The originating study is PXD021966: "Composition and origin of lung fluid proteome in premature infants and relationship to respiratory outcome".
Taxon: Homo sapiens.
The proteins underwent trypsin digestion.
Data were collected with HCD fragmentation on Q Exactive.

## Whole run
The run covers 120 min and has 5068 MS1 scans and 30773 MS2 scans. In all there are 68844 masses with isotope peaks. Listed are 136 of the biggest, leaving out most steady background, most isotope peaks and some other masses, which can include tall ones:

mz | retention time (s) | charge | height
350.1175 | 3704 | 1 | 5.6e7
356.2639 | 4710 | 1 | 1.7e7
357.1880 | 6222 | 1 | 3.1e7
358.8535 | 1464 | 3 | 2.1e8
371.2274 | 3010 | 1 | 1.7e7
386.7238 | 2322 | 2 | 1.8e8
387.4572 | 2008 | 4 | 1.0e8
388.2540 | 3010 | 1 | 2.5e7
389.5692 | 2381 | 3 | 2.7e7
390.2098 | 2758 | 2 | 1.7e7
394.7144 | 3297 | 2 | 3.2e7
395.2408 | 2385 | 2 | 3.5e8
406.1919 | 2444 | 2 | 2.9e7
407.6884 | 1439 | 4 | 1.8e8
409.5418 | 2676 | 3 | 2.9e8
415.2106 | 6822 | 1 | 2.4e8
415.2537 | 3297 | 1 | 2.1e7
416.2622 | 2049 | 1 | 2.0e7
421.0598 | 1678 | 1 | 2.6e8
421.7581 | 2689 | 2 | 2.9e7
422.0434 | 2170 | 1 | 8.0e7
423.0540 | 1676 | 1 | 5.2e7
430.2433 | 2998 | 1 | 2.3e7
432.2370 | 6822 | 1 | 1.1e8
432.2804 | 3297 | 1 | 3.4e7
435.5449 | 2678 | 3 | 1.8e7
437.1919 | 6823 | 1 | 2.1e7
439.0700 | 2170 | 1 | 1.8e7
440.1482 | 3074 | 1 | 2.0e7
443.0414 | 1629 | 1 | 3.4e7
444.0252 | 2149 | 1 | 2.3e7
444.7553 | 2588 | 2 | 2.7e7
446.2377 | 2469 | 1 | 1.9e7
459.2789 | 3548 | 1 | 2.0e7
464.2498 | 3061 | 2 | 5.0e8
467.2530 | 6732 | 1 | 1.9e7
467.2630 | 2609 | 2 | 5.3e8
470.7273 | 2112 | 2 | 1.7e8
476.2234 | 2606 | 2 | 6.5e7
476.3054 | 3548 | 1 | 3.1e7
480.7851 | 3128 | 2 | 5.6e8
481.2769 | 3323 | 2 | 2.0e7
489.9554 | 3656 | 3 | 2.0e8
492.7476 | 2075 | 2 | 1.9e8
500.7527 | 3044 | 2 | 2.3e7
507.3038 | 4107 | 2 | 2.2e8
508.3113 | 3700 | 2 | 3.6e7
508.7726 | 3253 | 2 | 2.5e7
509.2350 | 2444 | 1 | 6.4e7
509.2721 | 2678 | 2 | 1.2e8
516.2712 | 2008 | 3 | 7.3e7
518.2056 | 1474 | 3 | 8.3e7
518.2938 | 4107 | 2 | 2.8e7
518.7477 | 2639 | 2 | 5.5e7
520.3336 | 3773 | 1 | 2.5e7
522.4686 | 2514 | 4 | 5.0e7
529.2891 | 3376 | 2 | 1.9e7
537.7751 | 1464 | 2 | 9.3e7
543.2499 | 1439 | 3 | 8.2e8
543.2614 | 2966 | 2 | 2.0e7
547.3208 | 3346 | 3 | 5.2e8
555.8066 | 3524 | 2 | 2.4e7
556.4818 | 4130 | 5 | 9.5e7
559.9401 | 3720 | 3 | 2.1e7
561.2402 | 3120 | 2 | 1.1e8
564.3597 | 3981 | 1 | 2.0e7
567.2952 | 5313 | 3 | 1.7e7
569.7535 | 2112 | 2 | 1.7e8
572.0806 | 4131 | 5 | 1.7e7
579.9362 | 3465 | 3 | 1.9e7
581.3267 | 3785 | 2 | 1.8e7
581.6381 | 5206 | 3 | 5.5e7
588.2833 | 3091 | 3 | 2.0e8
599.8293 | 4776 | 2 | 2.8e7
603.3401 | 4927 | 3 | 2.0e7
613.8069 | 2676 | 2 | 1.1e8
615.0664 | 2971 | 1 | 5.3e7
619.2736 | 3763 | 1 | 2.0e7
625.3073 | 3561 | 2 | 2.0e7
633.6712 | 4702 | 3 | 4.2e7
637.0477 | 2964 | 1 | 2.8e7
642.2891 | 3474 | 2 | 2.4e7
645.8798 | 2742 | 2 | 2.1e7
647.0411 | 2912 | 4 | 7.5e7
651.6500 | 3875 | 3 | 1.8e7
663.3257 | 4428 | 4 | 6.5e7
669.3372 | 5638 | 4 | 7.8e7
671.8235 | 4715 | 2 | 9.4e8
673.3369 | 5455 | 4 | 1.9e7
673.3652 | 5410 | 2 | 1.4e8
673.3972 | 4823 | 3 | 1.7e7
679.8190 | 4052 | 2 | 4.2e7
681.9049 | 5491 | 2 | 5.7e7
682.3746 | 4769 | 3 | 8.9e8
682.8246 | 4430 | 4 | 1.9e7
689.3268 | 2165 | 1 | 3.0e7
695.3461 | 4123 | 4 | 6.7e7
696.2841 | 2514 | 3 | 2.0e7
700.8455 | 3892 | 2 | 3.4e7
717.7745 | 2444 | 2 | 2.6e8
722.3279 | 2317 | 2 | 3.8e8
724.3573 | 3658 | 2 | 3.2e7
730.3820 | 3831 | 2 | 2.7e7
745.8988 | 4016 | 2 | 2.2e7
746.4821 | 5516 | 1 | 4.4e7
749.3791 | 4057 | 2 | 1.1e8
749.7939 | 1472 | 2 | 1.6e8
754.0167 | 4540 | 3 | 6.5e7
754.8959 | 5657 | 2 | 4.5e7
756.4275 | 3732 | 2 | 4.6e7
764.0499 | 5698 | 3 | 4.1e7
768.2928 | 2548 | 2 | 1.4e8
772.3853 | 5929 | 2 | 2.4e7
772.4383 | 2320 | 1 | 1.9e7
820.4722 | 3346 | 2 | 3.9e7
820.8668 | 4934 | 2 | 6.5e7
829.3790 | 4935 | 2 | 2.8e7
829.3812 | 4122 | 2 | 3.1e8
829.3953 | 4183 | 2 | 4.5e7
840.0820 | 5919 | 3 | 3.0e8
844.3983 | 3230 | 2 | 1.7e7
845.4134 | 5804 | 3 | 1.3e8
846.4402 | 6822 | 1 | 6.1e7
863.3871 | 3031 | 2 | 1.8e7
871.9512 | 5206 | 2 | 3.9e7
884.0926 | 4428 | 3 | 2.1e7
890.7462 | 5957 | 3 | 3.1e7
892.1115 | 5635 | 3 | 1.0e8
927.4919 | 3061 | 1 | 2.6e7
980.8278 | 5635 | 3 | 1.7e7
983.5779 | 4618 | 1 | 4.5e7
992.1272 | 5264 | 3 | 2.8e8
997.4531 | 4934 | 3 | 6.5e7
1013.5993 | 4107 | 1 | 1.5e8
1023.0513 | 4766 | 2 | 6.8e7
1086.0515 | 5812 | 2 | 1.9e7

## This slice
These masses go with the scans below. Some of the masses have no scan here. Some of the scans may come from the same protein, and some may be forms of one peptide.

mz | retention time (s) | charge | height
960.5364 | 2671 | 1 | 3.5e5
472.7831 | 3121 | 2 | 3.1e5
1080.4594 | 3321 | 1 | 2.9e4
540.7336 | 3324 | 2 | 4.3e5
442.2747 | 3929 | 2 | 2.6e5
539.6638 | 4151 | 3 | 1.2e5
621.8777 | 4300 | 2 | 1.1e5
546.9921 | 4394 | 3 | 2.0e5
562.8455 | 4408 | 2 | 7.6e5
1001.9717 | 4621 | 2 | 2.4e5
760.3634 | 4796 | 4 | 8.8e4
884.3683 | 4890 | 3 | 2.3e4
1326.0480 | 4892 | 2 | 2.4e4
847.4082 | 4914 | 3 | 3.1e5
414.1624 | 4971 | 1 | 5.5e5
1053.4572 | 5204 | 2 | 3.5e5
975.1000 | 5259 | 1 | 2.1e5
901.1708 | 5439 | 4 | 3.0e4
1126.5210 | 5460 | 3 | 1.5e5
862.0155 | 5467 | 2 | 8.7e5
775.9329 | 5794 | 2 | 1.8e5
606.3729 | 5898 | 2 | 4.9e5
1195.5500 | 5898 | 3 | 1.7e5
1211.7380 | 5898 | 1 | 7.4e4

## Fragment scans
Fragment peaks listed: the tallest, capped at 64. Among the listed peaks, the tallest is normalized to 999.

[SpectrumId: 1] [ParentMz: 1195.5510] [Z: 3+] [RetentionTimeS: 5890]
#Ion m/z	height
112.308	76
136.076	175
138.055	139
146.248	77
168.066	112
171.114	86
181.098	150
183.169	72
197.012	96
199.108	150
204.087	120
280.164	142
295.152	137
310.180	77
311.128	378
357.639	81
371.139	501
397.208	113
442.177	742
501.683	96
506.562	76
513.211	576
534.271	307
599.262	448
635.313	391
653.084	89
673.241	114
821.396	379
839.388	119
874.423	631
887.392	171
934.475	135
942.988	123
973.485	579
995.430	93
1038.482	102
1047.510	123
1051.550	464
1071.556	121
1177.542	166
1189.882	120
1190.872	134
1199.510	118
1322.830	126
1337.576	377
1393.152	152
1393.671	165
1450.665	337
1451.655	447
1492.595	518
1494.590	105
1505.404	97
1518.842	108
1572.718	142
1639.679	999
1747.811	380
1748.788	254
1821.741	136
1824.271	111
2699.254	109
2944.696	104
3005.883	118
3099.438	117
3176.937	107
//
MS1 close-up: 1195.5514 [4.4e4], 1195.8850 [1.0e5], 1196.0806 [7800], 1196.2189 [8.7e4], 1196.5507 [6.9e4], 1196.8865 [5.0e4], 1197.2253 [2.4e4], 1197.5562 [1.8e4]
Peptide call: C(+39.99)AVGAAC(+57.02)QPFHFYFPTPTVLC(+57.02)NEIWTHSYK (more likely than not)
Source protein: Folate receptor alpha (FOLR1, P15328), if the peptide is right
Fragment ions: 136.08 = immonium Y | 171.11 = internal-AV | 199.11 = y3^2 | 310.18 = y2 | 371.14 = b4 | 397.21 = y3 | 442.18 = b5 | 513.21 = b6 | 534.27 = y4 | 635.31 = y5 | 673.24 = b7 | 821.40 = y6 | 839.39 = internal-PFHFYF | 874.42 = y14^2 | 934.48 = y7 | 973.49 = y16^2 | 1038.48 = y17-NH3^2 | 1177.54 = y9 | 1189.88 = precursor-NH3^3 | 1337.58 = y10 | 1450.67 = y11 | 1492.60 = b13 | 1639.68 = b14

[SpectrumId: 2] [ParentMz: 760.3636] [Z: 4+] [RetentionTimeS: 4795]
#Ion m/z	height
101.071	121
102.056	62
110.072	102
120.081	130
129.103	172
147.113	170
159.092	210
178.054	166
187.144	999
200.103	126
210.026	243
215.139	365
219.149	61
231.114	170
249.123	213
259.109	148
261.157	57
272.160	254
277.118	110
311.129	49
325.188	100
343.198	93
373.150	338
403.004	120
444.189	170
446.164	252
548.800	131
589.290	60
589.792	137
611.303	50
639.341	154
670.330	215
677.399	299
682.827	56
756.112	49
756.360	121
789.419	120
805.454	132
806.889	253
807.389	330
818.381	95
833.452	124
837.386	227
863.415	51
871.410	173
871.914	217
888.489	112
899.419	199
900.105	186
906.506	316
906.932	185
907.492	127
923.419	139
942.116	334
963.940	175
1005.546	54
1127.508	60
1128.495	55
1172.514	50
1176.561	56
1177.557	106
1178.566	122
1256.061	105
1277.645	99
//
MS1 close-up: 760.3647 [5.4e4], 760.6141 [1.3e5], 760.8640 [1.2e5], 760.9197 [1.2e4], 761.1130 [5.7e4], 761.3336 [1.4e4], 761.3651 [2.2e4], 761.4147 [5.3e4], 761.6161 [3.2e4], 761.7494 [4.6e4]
Peptide call: TLGAWGSLC(+57.02)NSHWDIEDAHVLC(+57.02)QQLK (highly likely)
Source protein: Scavenger receptor cysteine-rich type 1 protein M130 (CD163, Q86VB7)
Fragment ions: 101.07 = immonium Q | 102.06 = immonium E | 110.07 = immonium H | 129.10 = y1-H2O | 147.11 = y1 | 159.09 = immonium W | 187.14 = a2 | 215.14 = b2 | 272.16 = b3 | 325.19 = b4-H2O | 343.20 = b4 | 548.80 = y9^2 | 756.11 = precursor-NH3^4 | 756.36 = precursor-NH3^4 iso1 | 789.42 = y6 | 818.38 = y20^3 | 837.39 = y21^3 | 888.49 = y7 | 899.42 = y22^3 | 942.12 = y24^3

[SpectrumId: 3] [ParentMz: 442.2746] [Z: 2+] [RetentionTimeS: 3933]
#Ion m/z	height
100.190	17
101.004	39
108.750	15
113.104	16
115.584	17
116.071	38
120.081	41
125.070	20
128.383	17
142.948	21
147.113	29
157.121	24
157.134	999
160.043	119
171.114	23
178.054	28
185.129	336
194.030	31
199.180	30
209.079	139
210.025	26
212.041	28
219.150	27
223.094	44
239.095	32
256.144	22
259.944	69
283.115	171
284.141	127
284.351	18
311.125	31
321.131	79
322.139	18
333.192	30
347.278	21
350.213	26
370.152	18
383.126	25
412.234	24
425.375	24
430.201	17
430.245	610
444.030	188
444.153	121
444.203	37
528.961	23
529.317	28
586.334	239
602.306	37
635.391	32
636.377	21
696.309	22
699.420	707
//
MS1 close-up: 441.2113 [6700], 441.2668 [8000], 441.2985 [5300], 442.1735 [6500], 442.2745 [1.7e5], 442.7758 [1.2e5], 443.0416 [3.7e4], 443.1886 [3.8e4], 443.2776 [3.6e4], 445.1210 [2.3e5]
Peptide call: AILGVPWK (almost certain)
Source protein: Angiotensinogen (AGT, P01019)
Fragment ions: 147.11 = y1 | 157.13 = a2 | 171.11 = internal-LG | 185.13 = b2 | 256.14 = internal-PW-CO | 284.14 = internal-PW | 333.19 = y2 | 350.21 = y6^2 | 412.23 = y3-H2O | 430.25 = y3 | 529.32 = y4 | 586.33 = y5 | 699.42 = y6

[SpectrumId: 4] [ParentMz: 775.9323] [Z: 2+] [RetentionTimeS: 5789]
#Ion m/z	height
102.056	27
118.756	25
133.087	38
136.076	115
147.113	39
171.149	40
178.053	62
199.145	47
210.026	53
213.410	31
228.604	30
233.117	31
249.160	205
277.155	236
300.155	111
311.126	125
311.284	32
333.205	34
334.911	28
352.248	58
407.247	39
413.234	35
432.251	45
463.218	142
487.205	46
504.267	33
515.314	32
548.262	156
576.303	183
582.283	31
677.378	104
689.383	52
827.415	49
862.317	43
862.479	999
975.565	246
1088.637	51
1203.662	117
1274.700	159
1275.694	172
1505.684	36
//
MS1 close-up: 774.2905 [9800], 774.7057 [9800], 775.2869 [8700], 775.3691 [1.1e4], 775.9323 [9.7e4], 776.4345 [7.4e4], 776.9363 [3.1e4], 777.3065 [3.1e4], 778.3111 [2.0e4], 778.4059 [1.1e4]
Peptide call: YLADLLPSVFGSLR (highly likely)
Source protein: Radial spoke head protein 3 homolog (RSPH3, Q86UC2)
Fragment ions: 136.08 = immonium Y | 249.16 = a2 | 277.16 = b2 | 300.16 = internal-LAD | 413.23 = internal-LADL | 432.25 = y4 | 463.22 = b4 | 576.30 = b5 | 689.38 = b6 | 862.48 = y8 | 975.57 = y9 | 1088.64 = y10 | 1203.66 = y11 | 1274.70 = y12 | 1275.69 = y12 iso1

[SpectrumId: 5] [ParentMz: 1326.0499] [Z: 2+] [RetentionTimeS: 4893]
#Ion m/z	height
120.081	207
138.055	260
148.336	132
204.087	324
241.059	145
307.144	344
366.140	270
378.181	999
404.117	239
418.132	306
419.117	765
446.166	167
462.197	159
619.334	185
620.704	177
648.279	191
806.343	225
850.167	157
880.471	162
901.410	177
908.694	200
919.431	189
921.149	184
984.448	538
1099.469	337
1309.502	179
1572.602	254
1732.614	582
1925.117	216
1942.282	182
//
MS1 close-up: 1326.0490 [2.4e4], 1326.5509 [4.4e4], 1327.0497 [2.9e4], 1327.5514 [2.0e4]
Peptide call: FQGEWGTIC(+57.02)DDGWDSYDAAVAC(+57.02)K (almost certain)
Source protein: Scavenger receptor cysteine-rich type 1 protein M130 (CD163, Q86VB7)
Fragment ions: 120.08 = immonium F | 307.14 = y2 | 378.18 = y3 | 446.17 = internal-GWDS | 462.20 = b4 | 648.28 = b5 | 806.34 = b7 | 901.41 = b8-H2O | 919.43 = b8 | 984.45 = y9 | 1099.47 = y10 | 1309.50 = b11

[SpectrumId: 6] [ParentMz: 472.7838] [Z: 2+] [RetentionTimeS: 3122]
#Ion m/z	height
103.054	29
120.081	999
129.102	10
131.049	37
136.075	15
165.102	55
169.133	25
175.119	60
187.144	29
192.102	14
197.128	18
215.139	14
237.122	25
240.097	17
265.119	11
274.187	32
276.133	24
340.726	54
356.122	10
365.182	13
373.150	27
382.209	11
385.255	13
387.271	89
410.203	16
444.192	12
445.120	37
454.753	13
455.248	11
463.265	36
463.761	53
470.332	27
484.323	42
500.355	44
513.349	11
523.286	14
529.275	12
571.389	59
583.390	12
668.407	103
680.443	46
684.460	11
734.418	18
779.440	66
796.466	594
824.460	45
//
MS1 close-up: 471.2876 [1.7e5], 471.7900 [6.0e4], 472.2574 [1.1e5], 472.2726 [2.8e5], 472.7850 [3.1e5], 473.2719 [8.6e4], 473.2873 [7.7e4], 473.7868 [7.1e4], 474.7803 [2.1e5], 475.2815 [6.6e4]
Peptide call: YTPVVLPR (highly likely)
Source protein: Angiotensinogen (AGT, P01019)
Fragment ions: 136.08 = immonium Y | 175.12 = y1 | 237.12 = a2 | 265.12 = b2 | 340.73 = y6^2 | 385.26 = y3 | 484.32 = y4 | 583.39 = y5 | 680.44 = y6

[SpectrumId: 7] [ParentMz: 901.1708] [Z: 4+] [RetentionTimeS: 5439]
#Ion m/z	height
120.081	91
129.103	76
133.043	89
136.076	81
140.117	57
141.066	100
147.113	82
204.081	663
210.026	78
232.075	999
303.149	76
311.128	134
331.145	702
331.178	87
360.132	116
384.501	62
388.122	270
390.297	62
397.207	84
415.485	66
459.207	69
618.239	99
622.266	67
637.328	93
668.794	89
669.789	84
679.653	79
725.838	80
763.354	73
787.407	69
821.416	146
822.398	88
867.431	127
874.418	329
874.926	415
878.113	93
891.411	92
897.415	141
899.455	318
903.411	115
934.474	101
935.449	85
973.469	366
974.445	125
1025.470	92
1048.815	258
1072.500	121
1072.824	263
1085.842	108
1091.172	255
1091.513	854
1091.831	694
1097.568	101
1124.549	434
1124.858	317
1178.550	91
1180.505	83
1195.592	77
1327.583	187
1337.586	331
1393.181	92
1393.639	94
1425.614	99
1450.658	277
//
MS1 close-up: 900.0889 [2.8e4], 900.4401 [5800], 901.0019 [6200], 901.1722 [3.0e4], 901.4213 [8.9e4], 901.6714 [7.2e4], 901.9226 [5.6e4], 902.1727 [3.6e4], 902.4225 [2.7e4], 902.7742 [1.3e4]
Peptide call: C(+57.02)AVGAAC(+57.02)QPFHFYFPTPTVLC(+57.02)NEIWTHSYK (highly likely)
Source protein: Folate receptor alpha (FOLR1, P15328)
Fragment ions: 120.08 = immonium F | 129.10 = y1-H2O | 133.04 = a1 | 136.08 = immonium Y | 147.11 = y1 | 204.08 = a2 | 232.08 = b2 | 303.15 = a3 | 331.15 = b3 | 360.13 = internal-AC(+57.02)Q | 397.21 = y3 | 459.21 = b5 | 725.84 = y11^2 | 874.42 = y14^2 | 874.93 = y14^2 iso1 | 934.47 = y7 | 973.47 = y16^2 | 1091.17 = y27^3 | 1091.51 = y27^3 iso1 | 1337.59 = y10 | 1450.66 = y11

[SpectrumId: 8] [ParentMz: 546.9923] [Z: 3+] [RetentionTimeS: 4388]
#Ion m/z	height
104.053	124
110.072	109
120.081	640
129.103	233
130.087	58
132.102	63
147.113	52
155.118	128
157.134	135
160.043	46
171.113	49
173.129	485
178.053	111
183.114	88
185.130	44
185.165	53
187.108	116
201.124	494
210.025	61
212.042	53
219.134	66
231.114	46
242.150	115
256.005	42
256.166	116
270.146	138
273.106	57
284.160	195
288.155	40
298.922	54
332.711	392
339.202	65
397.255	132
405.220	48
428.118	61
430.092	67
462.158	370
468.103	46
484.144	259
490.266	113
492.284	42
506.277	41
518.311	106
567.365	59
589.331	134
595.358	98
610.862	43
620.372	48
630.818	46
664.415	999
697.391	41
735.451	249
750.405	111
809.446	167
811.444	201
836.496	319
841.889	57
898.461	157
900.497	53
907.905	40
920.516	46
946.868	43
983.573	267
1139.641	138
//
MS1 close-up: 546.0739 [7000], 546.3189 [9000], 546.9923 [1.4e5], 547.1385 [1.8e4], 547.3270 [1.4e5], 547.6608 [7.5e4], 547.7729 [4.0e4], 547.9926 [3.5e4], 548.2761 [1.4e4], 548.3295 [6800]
Peptide call: LSTVVGVFTAPGLHLK (almost certain)
Source protein: Angiotensinogen (AGT, P01019)
Fragment ions: 110.07 = immonium H | 120.08 = immonium F | 129.10 = y1-H2O | 130.09 = y1-NH3 | 147.11 = y1 | 171.11 = internal-GL | 173.13 = a2 | 183.11 = b2-H2O | 201.12 = b2 | 256.17 = internal-VVG | 270.15 = internal-TAP | 284.16 = b3-H2O | 288.16 = internal-STV | 332.71 = y6^2 | 339.20 = internal-APGL | 397.26 = y3 | 492.28 = y9^2 | 518.31 = internal-PGLHL | 567.37 = y5 | 610.86 = y12-H2O^2 | 664.42 = y6 | 735.45 = y7 | 836.50 = y8 | 983.57 = y9 | 1139.64 = y11

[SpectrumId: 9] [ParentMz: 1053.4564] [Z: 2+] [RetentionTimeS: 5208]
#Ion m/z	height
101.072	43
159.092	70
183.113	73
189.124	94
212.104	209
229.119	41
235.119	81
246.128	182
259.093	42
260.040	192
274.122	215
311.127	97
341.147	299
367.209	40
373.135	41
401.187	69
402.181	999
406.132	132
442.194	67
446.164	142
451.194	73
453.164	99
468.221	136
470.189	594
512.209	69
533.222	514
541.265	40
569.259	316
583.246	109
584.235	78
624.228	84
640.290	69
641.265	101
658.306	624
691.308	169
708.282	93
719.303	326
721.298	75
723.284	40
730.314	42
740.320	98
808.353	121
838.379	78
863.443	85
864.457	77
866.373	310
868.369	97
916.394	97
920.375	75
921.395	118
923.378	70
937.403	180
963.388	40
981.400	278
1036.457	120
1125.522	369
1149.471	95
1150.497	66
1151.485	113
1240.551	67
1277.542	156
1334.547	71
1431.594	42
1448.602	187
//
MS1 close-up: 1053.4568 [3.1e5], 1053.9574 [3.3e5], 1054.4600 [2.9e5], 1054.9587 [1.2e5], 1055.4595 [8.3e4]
Peptide call: C(+57.02)IQMWFDPAQGNPNEEVA (almost certain)
Source protein: Folate receptor alpha (FOLR1, P15328)
Fragment ions: 101.07 = immonium Q | 159.09 = immonium W | 189.12 = y2 | 212.10 = internal-NP | 229.12 = internal-EV | 246.13 = a2 | 259.09 = internal-EE | 274.12 = b2 | 341.15 = internal-PNE | 373.14 = internal-NEE | 402.18 = b3 | 468.22 = internal-PAQGN | 470.19 = internal-PNEE | 533.22 = b4 | 569.26 = internal-PNEEV | 640.29 = y6-H2O | 658.31 = y6 | 691.31 = a5 | 719.30 = b5 | 838.38 = a6 | 866.37 = b6 | 963.39 = b7-H2O | 981.40 = b7 | 1125.52 = y11 | 1240.55 = y12 | 1277.54 = b10 | 1431.59 = b12-NH3 | 1448.60 = b12

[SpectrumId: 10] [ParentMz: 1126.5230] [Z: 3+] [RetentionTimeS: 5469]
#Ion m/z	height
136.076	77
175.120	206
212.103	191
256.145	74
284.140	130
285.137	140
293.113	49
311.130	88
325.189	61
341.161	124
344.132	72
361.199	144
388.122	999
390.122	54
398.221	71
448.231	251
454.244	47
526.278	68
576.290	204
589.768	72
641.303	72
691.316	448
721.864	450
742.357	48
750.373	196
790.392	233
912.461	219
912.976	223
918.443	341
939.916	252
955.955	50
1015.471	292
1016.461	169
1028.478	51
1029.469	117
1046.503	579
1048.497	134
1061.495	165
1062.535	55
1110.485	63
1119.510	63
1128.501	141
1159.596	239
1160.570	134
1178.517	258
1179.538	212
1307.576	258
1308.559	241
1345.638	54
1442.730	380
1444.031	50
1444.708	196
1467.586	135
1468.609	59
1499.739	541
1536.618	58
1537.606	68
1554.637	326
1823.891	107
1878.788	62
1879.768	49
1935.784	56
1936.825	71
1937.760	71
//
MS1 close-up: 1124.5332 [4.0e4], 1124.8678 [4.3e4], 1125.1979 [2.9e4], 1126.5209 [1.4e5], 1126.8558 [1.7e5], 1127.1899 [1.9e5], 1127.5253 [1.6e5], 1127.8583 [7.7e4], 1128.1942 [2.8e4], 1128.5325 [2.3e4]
Peptide call: HFIQDTC(+57.02)LYEC(+57.02)SPNLGPWIQQVDQSWR (almost certain)
Source protein: Folate receptor alpha (FOLR1, P15328)
Fragment ions: 136.08 = immonium Y | 175.12 = y1 | 212.10 = internal-PN | 256.15 = internal-PW-CO | 284.14 = internal-PW | 285.14 = b2 | 293.11 = internal-YE | 325.19 = internal-PNL | 341.16 = internal-GPW | 361.20 = y2 | 398.22 = b3 | 448.23 = y3 | 454.24 = internal-LGPW | 526.28 = b4 | 576.29 = y4 | 589.77 = b9^2 | 641.30 = b5 | 691.32 = y5 | 721.86 = y11^2 | 742.36 = b6 | 750.37 = y12^2 | 790.39 = y6 | 912.46 = y15^2 | 918.44 = y7 | 939.92 = b15^2 | 1015.47 = b8 | 1028.48 = y8-H2O | 1029.47 = y8-NH3 | 1046.50 = y8 | 1159.60 = y9 | 1178.52 = b9 | 1307.58 = b10 | 1442.73 = y11 | 1467.59 = b11 | 1499.74 = y12 | 1536.62 = b12-H2O | 1537.61 = b12-NH3 | 1554.64 = b12 | 1823.89 = y15 | 1878.79 = b15

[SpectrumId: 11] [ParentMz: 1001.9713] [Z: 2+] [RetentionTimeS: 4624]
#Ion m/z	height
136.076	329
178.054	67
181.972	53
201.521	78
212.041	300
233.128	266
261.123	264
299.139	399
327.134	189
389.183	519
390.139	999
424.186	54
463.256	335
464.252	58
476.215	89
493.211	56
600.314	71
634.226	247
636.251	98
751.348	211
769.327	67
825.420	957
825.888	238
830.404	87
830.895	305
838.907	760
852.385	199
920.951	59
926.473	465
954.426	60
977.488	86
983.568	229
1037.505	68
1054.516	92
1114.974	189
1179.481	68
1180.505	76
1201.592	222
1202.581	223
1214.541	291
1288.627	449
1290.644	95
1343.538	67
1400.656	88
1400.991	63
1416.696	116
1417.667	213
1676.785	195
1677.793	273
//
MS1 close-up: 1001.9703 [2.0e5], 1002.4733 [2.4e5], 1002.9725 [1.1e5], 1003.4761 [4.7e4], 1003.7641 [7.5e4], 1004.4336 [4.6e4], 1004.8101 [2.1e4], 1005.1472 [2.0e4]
Peptide call: not identified

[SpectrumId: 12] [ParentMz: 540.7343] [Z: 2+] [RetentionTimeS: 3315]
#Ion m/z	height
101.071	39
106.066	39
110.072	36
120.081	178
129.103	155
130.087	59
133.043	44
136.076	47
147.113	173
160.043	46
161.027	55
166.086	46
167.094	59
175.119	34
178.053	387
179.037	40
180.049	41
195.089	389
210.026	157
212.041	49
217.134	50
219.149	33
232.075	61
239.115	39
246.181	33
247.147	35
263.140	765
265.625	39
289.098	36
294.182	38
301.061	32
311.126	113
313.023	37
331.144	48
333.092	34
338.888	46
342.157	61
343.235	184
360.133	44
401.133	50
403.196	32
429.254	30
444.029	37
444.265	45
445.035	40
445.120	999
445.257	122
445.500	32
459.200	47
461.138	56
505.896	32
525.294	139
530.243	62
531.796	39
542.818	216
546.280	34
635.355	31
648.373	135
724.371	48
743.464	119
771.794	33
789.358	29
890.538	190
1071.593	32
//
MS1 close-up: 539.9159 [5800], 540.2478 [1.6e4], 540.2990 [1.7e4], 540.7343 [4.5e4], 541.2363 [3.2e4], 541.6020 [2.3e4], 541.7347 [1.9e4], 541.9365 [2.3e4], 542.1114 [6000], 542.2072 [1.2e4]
Against scan 7, this peptide measures about 2521.20 Da lighter. Recurring here: scan 7's b2, b3 and b5.
Peptide call: C(+57.02)AVGAAC(+57.02)QPF (almost certain)
Source protein: Folate receptor alpha (FOLR1, P15328)
Fragment ions: 101.07 = immonium Q | 120.08 = immonium F | 133.04 = a1 | 166.09 = y1 | 232.08 = b2 | 263.14 = y2 | 331.14 = b3 | 459.20 = b5 | 530.24 = b6

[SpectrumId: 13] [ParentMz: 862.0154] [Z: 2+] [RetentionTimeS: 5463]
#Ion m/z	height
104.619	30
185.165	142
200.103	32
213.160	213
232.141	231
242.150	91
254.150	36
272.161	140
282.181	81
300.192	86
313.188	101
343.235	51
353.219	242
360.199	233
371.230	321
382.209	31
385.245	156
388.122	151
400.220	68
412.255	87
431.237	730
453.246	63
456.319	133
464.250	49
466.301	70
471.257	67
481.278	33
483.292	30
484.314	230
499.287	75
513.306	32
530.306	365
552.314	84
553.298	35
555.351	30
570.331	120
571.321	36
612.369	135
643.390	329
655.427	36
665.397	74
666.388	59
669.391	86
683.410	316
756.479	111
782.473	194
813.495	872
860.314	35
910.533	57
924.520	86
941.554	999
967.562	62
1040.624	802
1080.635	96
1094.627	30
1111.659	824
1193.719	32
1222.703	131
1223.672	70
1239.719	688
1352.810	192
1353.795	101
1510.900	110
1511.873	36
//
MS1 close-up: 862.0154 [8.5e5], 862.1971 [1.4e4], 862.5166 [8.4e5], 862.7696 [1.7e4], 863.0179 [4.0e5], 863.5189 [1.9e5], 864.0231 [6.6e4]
Peptide call: VLSALQAVQGLLVAQGR (almost certain)
Source protein: Angiotensinogen (AGT, P01019)
Fragment ions: 185.17 = a2 | 200.10 = internal-QA | 213.16 = b2 | 232.14 = y2 | 242.15 = internal-LQ | 254.15 = internal-LSA-H2O | 272.16 = internal-LSA | 282.18 = b3-H2O | 300.19 = b3 | 313.19 = internal-ALQ | 343.24 = a4 | 353.22 = b4-H2O | 360.20 = y3 | 371.23 = b4 | 385.25 = internal-LSAL | 400.22 = internal-SALQ | 412.26 = internal-LQAV | 431.24 = y4 | 456.32 = a5 | 466.30 = b5-H2O | 484.31 = b5 | 530.31 = y5 | 612.37 = b6 | 643.39 = y6 | 665.40 = b7-H2O | 666.39 = b7-NH3 | 683.41 = b7 | 756.48 = y7 | 782.47 = b8 | 813.50 = y8 | 910.53 = b9 | 924.52 = y9-NH3 | 941.55 = y9 | 967.56 = b10 | 1040.62 = y10 | 1080.64 = b11 | 1094.63 = y11-NH3 | 1111.66 = y11 | 1193.72 = b12 | 1222.70 = y12-NH3 | 1239.72 = y12 | 1352.81 = y13

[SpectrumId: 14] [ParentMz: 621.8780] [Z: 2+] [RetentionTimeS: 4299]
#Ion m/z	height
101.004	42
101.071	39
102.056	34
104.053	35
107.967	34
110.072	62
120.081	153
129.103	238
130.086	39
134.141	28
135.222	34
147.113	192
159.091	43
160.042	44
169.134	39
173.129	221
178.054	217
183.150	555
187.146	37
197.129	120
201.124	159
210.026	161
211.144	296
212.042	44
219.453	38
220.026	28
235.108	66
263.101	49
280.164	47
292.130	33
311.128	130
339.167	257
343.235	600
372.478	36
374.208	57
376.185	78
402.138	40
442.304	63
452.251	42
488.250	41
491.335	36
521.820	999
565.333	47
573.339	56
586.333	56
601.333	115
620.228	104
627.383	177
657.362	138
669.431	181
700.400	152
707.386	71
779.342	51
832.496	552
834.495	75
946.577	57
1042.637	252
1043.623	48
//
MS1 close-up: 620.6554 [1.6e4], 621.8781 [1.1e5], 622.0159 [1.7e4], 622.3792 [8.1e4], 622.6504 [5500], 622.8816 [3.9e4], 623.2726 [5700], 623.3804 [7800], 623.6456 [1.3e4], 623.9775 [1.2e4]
Peptide call: LSPIYNLVPVK (almost certain)
Source protein: Complement component C9 (C9, P02748)
Fragment ions: 129.10 = y1-H2O | 130.09 = y1-NH3 | 147.11 = y1 | 169.13 = internal-VP-CO | 173.13 = a2 | 183.15 = internal-PI-CO | 197.13 = internal-VP | 201.12 = b2 | 211.14 = internal-PI | 280.16 = b3-H2O | 343.24 = y3 | 374.21 = internal-PIY | 442.30 = y4 | 488.25 = internal-PIYN | 521.82 = y9^2 | 565.33 = y10^2 | 601.33 = internal-PIYNL | 669.43 = y6 | 700.40 = internal-PIYNLV | 832.50 = y7 | 1042.64 = y9

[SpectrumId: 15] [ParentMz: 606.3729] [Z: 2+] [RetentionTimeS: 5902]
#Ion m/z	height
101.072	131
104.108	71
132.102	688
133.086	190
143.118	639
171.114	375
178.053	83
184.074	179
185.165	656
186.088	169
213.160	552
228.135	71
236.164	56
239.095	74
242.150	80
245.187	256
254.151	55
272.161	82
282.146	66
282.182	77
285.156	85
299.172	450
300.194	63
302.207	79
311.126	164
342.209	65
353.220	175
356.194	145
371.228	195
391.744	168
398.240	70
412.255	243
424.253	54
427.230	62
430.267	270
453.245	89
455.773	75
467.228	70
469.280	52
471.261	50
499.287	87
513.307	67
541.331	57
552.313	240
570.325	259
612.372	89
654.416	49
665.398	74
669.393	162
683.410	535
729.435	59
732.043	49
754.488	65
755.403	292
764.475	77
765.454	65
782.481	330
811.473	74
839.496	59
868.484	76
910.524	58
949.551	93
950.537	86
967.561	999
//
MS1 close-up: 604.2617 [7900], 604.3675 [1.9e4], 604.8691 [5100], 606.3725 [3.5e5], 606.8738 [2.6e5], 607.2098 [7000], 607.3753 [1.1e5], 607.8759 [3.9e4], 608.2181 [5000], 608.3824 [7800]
Compared with scan 13, this peptide measures about 511.29 Da lighter. The peaks in common include that scan's b2, b3, b4, b6, b7, b8 and b10. Moved by the same mass: scan 13's y6 to 132.10 (y1 here), y7 to 245.19 (y2 here), y8 to 302.21 (y3 here), y9 to 430.27 (y4 here).
Peptide call: VLSALQAVQGLL (almost certain)
Source protein: Angiotensinogen (AGT, P01019)
Fragment ions: 101.07 = immonium Q | 132.10 = y1 | 143.12 = internal-AV-CO | 171.11 = internal-AV | 185.17 = a2 | 186.09 = internal-QG | 213.16 = b2 | 228.14 = internal-VQ | 242.15 = internal-LQ | 245.19 = y2 | 254.15 = internal-LSA-H2O | 272.16 = internal-LSA | 282.18 = b3-H2O | 285.16 = internal-VQG | 299.17 = internal-QAV | 300.19 = b3 | 302.21 = y3 | 353.22 = b4-H2O | 356.19 = internal-AVQG | 371.23 = b4 | 398.24 = internal-VQGL | 412.26 = y4-H2O | 427.23 = internal-QAVQ | 430.27 = y4 | 612.37 = b6 | 665.40 = b7-H2O | 683.41 = b7 | 754.49 = a8 | 764.48 = b8-H2O | 765.45 = b8-NH3 | 782.48 = b8 | 949.55 = b10-H2O | 950.54 = b10-NH3 | 967.56 = b10

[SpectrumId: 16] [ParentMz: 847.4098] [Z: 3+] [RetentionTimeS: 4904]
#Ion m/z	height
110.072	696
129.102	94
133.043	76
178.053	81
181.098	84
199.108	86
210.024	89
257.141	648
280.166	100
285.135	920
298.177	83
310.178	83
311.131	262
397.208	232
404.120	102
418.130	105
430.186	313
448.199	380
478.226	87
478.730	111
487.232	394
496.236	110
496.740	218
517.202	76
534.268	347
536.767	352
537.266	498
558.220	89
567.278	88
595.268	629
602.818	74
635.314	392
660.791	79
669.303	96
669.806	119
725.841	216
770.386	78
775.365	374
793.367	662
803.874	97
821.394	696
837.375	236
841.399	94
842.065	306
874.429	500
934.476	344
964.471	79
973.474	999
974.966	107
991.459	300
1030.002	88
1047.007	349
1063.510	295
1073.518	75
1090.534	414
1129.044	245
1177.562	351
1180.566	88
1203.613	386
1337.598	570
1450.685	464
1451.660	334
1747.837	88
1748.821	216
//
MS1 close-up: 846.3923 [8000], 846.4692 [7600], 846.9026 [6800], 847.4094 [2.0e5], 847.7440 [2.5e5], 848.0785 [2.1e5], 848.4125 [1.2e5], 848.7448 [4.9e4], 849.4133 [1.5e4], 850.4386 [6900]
Compared with scan 7, the neutral mass is about 1061.45 Da lighter. The peaks in common include that scan's y3, y7, y10, y11, y11^2, y14^2 and y16^2.
Peptide call: HFYFPTPTVLC(+57.02)NEIWTHSYK (almost certain)
Source protein: Folate receptor alpha (FOLR1, P15328)
Fragment ions: 110.07 = immonium H | 129.10 = y1-H2O | 133.04 = immonium C(cam) | 199.11 = y3^2 | 257.14 = a2 | 280.17 = internal-PTV-H2O | 285.14 = b2 | 298.18 = internal-PTV | 310.18 = y2 | 397.21 = y3 | 404.12 = internal-C(+57.02)NE | 430.19 = b3-H2O | 448.20 = b3 | 487.23 = b8-H2O^2 | 496.24 = b8^2 | 534.27 = y4 | 536.77 = b9-H2O^2 | 595.27 = b4 | 635.31 = y5 | 660.79 = y10-NH3^2 | 669.30 = y10^2 | 669.81 = y10^2 iso1 | 725.84 = y11^2 | 775.37 = y12^2 | 793.37 = b6 | 803.87 = b13^2 | 821.39 = y6 | 841.40 = precursor-H2O^3 | 874.43 = y14^2 | 934.48 = y7 | 964.47 = y16-H2O^2 | 973.47 = y16^2 | 991.46 = b8 | 1047.01 = y17^2 | 1063.51 = y8 | 1090.53 = b9 | 1177.56 = y9 | 1203.61 = b10 | 1337.60 = y10 | 1450.69 = y11 | 1747.84 = y14

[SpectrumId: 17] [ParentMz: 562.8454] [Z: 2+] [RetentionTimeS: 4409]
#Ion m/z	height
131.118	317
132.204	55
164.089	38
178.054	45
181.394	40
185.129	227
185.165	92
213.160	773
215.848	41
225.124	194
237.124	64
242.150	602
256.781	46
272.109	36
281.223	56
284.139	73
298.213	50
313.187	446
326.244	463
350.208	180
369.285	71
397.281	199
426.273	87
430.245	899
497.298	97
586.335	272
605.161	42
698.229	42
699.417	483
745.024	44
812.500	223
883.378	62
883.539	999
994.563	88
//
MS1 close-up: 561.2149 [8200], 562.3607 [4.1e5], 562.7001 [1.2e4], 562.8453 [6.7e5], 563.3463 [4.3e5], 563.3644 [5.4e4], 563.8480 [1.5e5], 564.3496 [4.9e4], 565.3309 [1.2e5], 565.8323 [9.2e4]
Relative to scan 3, this peptide measures about 241.14 Da heavier. Shared peaks include scan 3's y3, y5, y6 and y6^2. Shifted by that mass: that scan's b2 to 426.27 (b4 here).
Peptide call: LQAILGVPWK (almost certain)
Source protein: Angiotensinogen (AGT, P01019)
Fragment ions: 185.13 = internal-AI | 225.12 = b2-NH3 | 242.15 = b2 | 284.14 = internal-PW | 298.21 = internal-AIL | 313.19 = b3 | 350.21 = y6^2 | 426.27 = b4 | 430.25 = y3 | 586.34 = y5 | 699.42 = y6 | 812.50 = y7 | 883.54 = y8 | 994.56 = y9-NH3

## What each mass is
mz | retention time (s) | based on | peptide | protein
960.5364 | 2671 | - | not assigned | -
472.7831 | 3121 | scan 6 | YTPVVLPR | AGT
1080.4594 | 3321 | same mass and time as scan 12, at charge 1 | C(+57.02)AVGAAC(+57.02)QPF | FOLR1
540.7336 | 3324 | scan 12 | C(+57.02)AVGAAC(+57.02)QPF | FOLR1
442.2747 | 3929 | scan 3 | AILGVPWK | AGT
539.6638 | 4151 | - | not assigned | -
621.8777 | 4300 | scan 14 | LSPIYNLVPVK | C9
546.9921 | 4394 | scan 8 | LSTVVGVFTAPGLHLK | AGT
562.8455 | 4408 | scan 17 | LQAILGVPWK | AGT
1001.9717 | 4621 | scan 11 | not assigned | -
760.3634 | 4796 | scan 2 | TLGAWGSLC(+57.02)NSHWDIEDAHVLC(+57.02)QQLK | CD163
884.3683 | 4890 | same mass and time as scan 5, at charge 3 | FQGEWGTIC(+57.02)DDGWDSYDAAVAC(+57.02)K | CD163
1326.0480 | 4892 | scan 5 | FQGEWGTIC(+57.02)DDGWDSYDAAVAC(+57.02)K | CD163
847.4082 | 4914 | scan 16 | HFYFPTPTVLC(+57.02)NEIWTHSYK | FOLR1
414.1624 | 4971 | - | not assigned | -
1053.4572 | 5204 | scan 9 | C(+57.02)IQMWFDPAQGNPNEEVA | FOLR1
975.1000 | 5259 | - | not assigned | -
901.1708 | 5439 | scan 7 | C(+57.02)AVGAAC(+57.02)QPFHFYFPTPTVLC(+57.02)NEIWTHSYK | FOLR1
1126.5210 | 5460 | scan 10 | HFIQDTC(+57.02)LYEC(+57.02)SPNLGPWIQQVDQSWR | FOLR1
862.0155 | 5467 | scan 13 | VLSALQAVQGLLVAQGR | AGT
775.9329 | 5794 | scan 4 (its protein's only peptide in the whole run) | YLADLLPSVFGSLR | RSPH3 (rests on one peptide)
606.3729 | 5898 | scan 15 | VLSALQAVQGLL | AGT
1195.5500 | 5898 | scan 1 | C(+39.99)AVGAAC(+57.02)QPFHFYFPTPTVLC(+57.02)NEIWTHSYK (uncertain) | FOLR1, if the peptide is right
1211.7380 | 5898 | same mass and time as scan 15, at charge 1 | VLSALQAVQGLL | AGT

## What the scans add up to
- Scans 2 and 5: 2 peptides of Scavenger receptor cysteine-rich type 1 protein M130 (CD163, Q86VB7). These scans cover residues 283-305 and 600-625 of its 1156 residues.
- Scans 3, 6, 8, 13, 15 and 17: 6 peptides of Angiotensinogen (AGT, P01019). These scans cover residues 149-158, 171-187, 196-211 and 221-228 of its 476 residues.
- Scans 7, 9, 10, 12 and 16: 5 peptides of Folate receptor alpha (FOLR1, P15328). These scans cover residues 99-125, 169-198 and 209-226 of its 257 residues. Scan 1 may belong here too.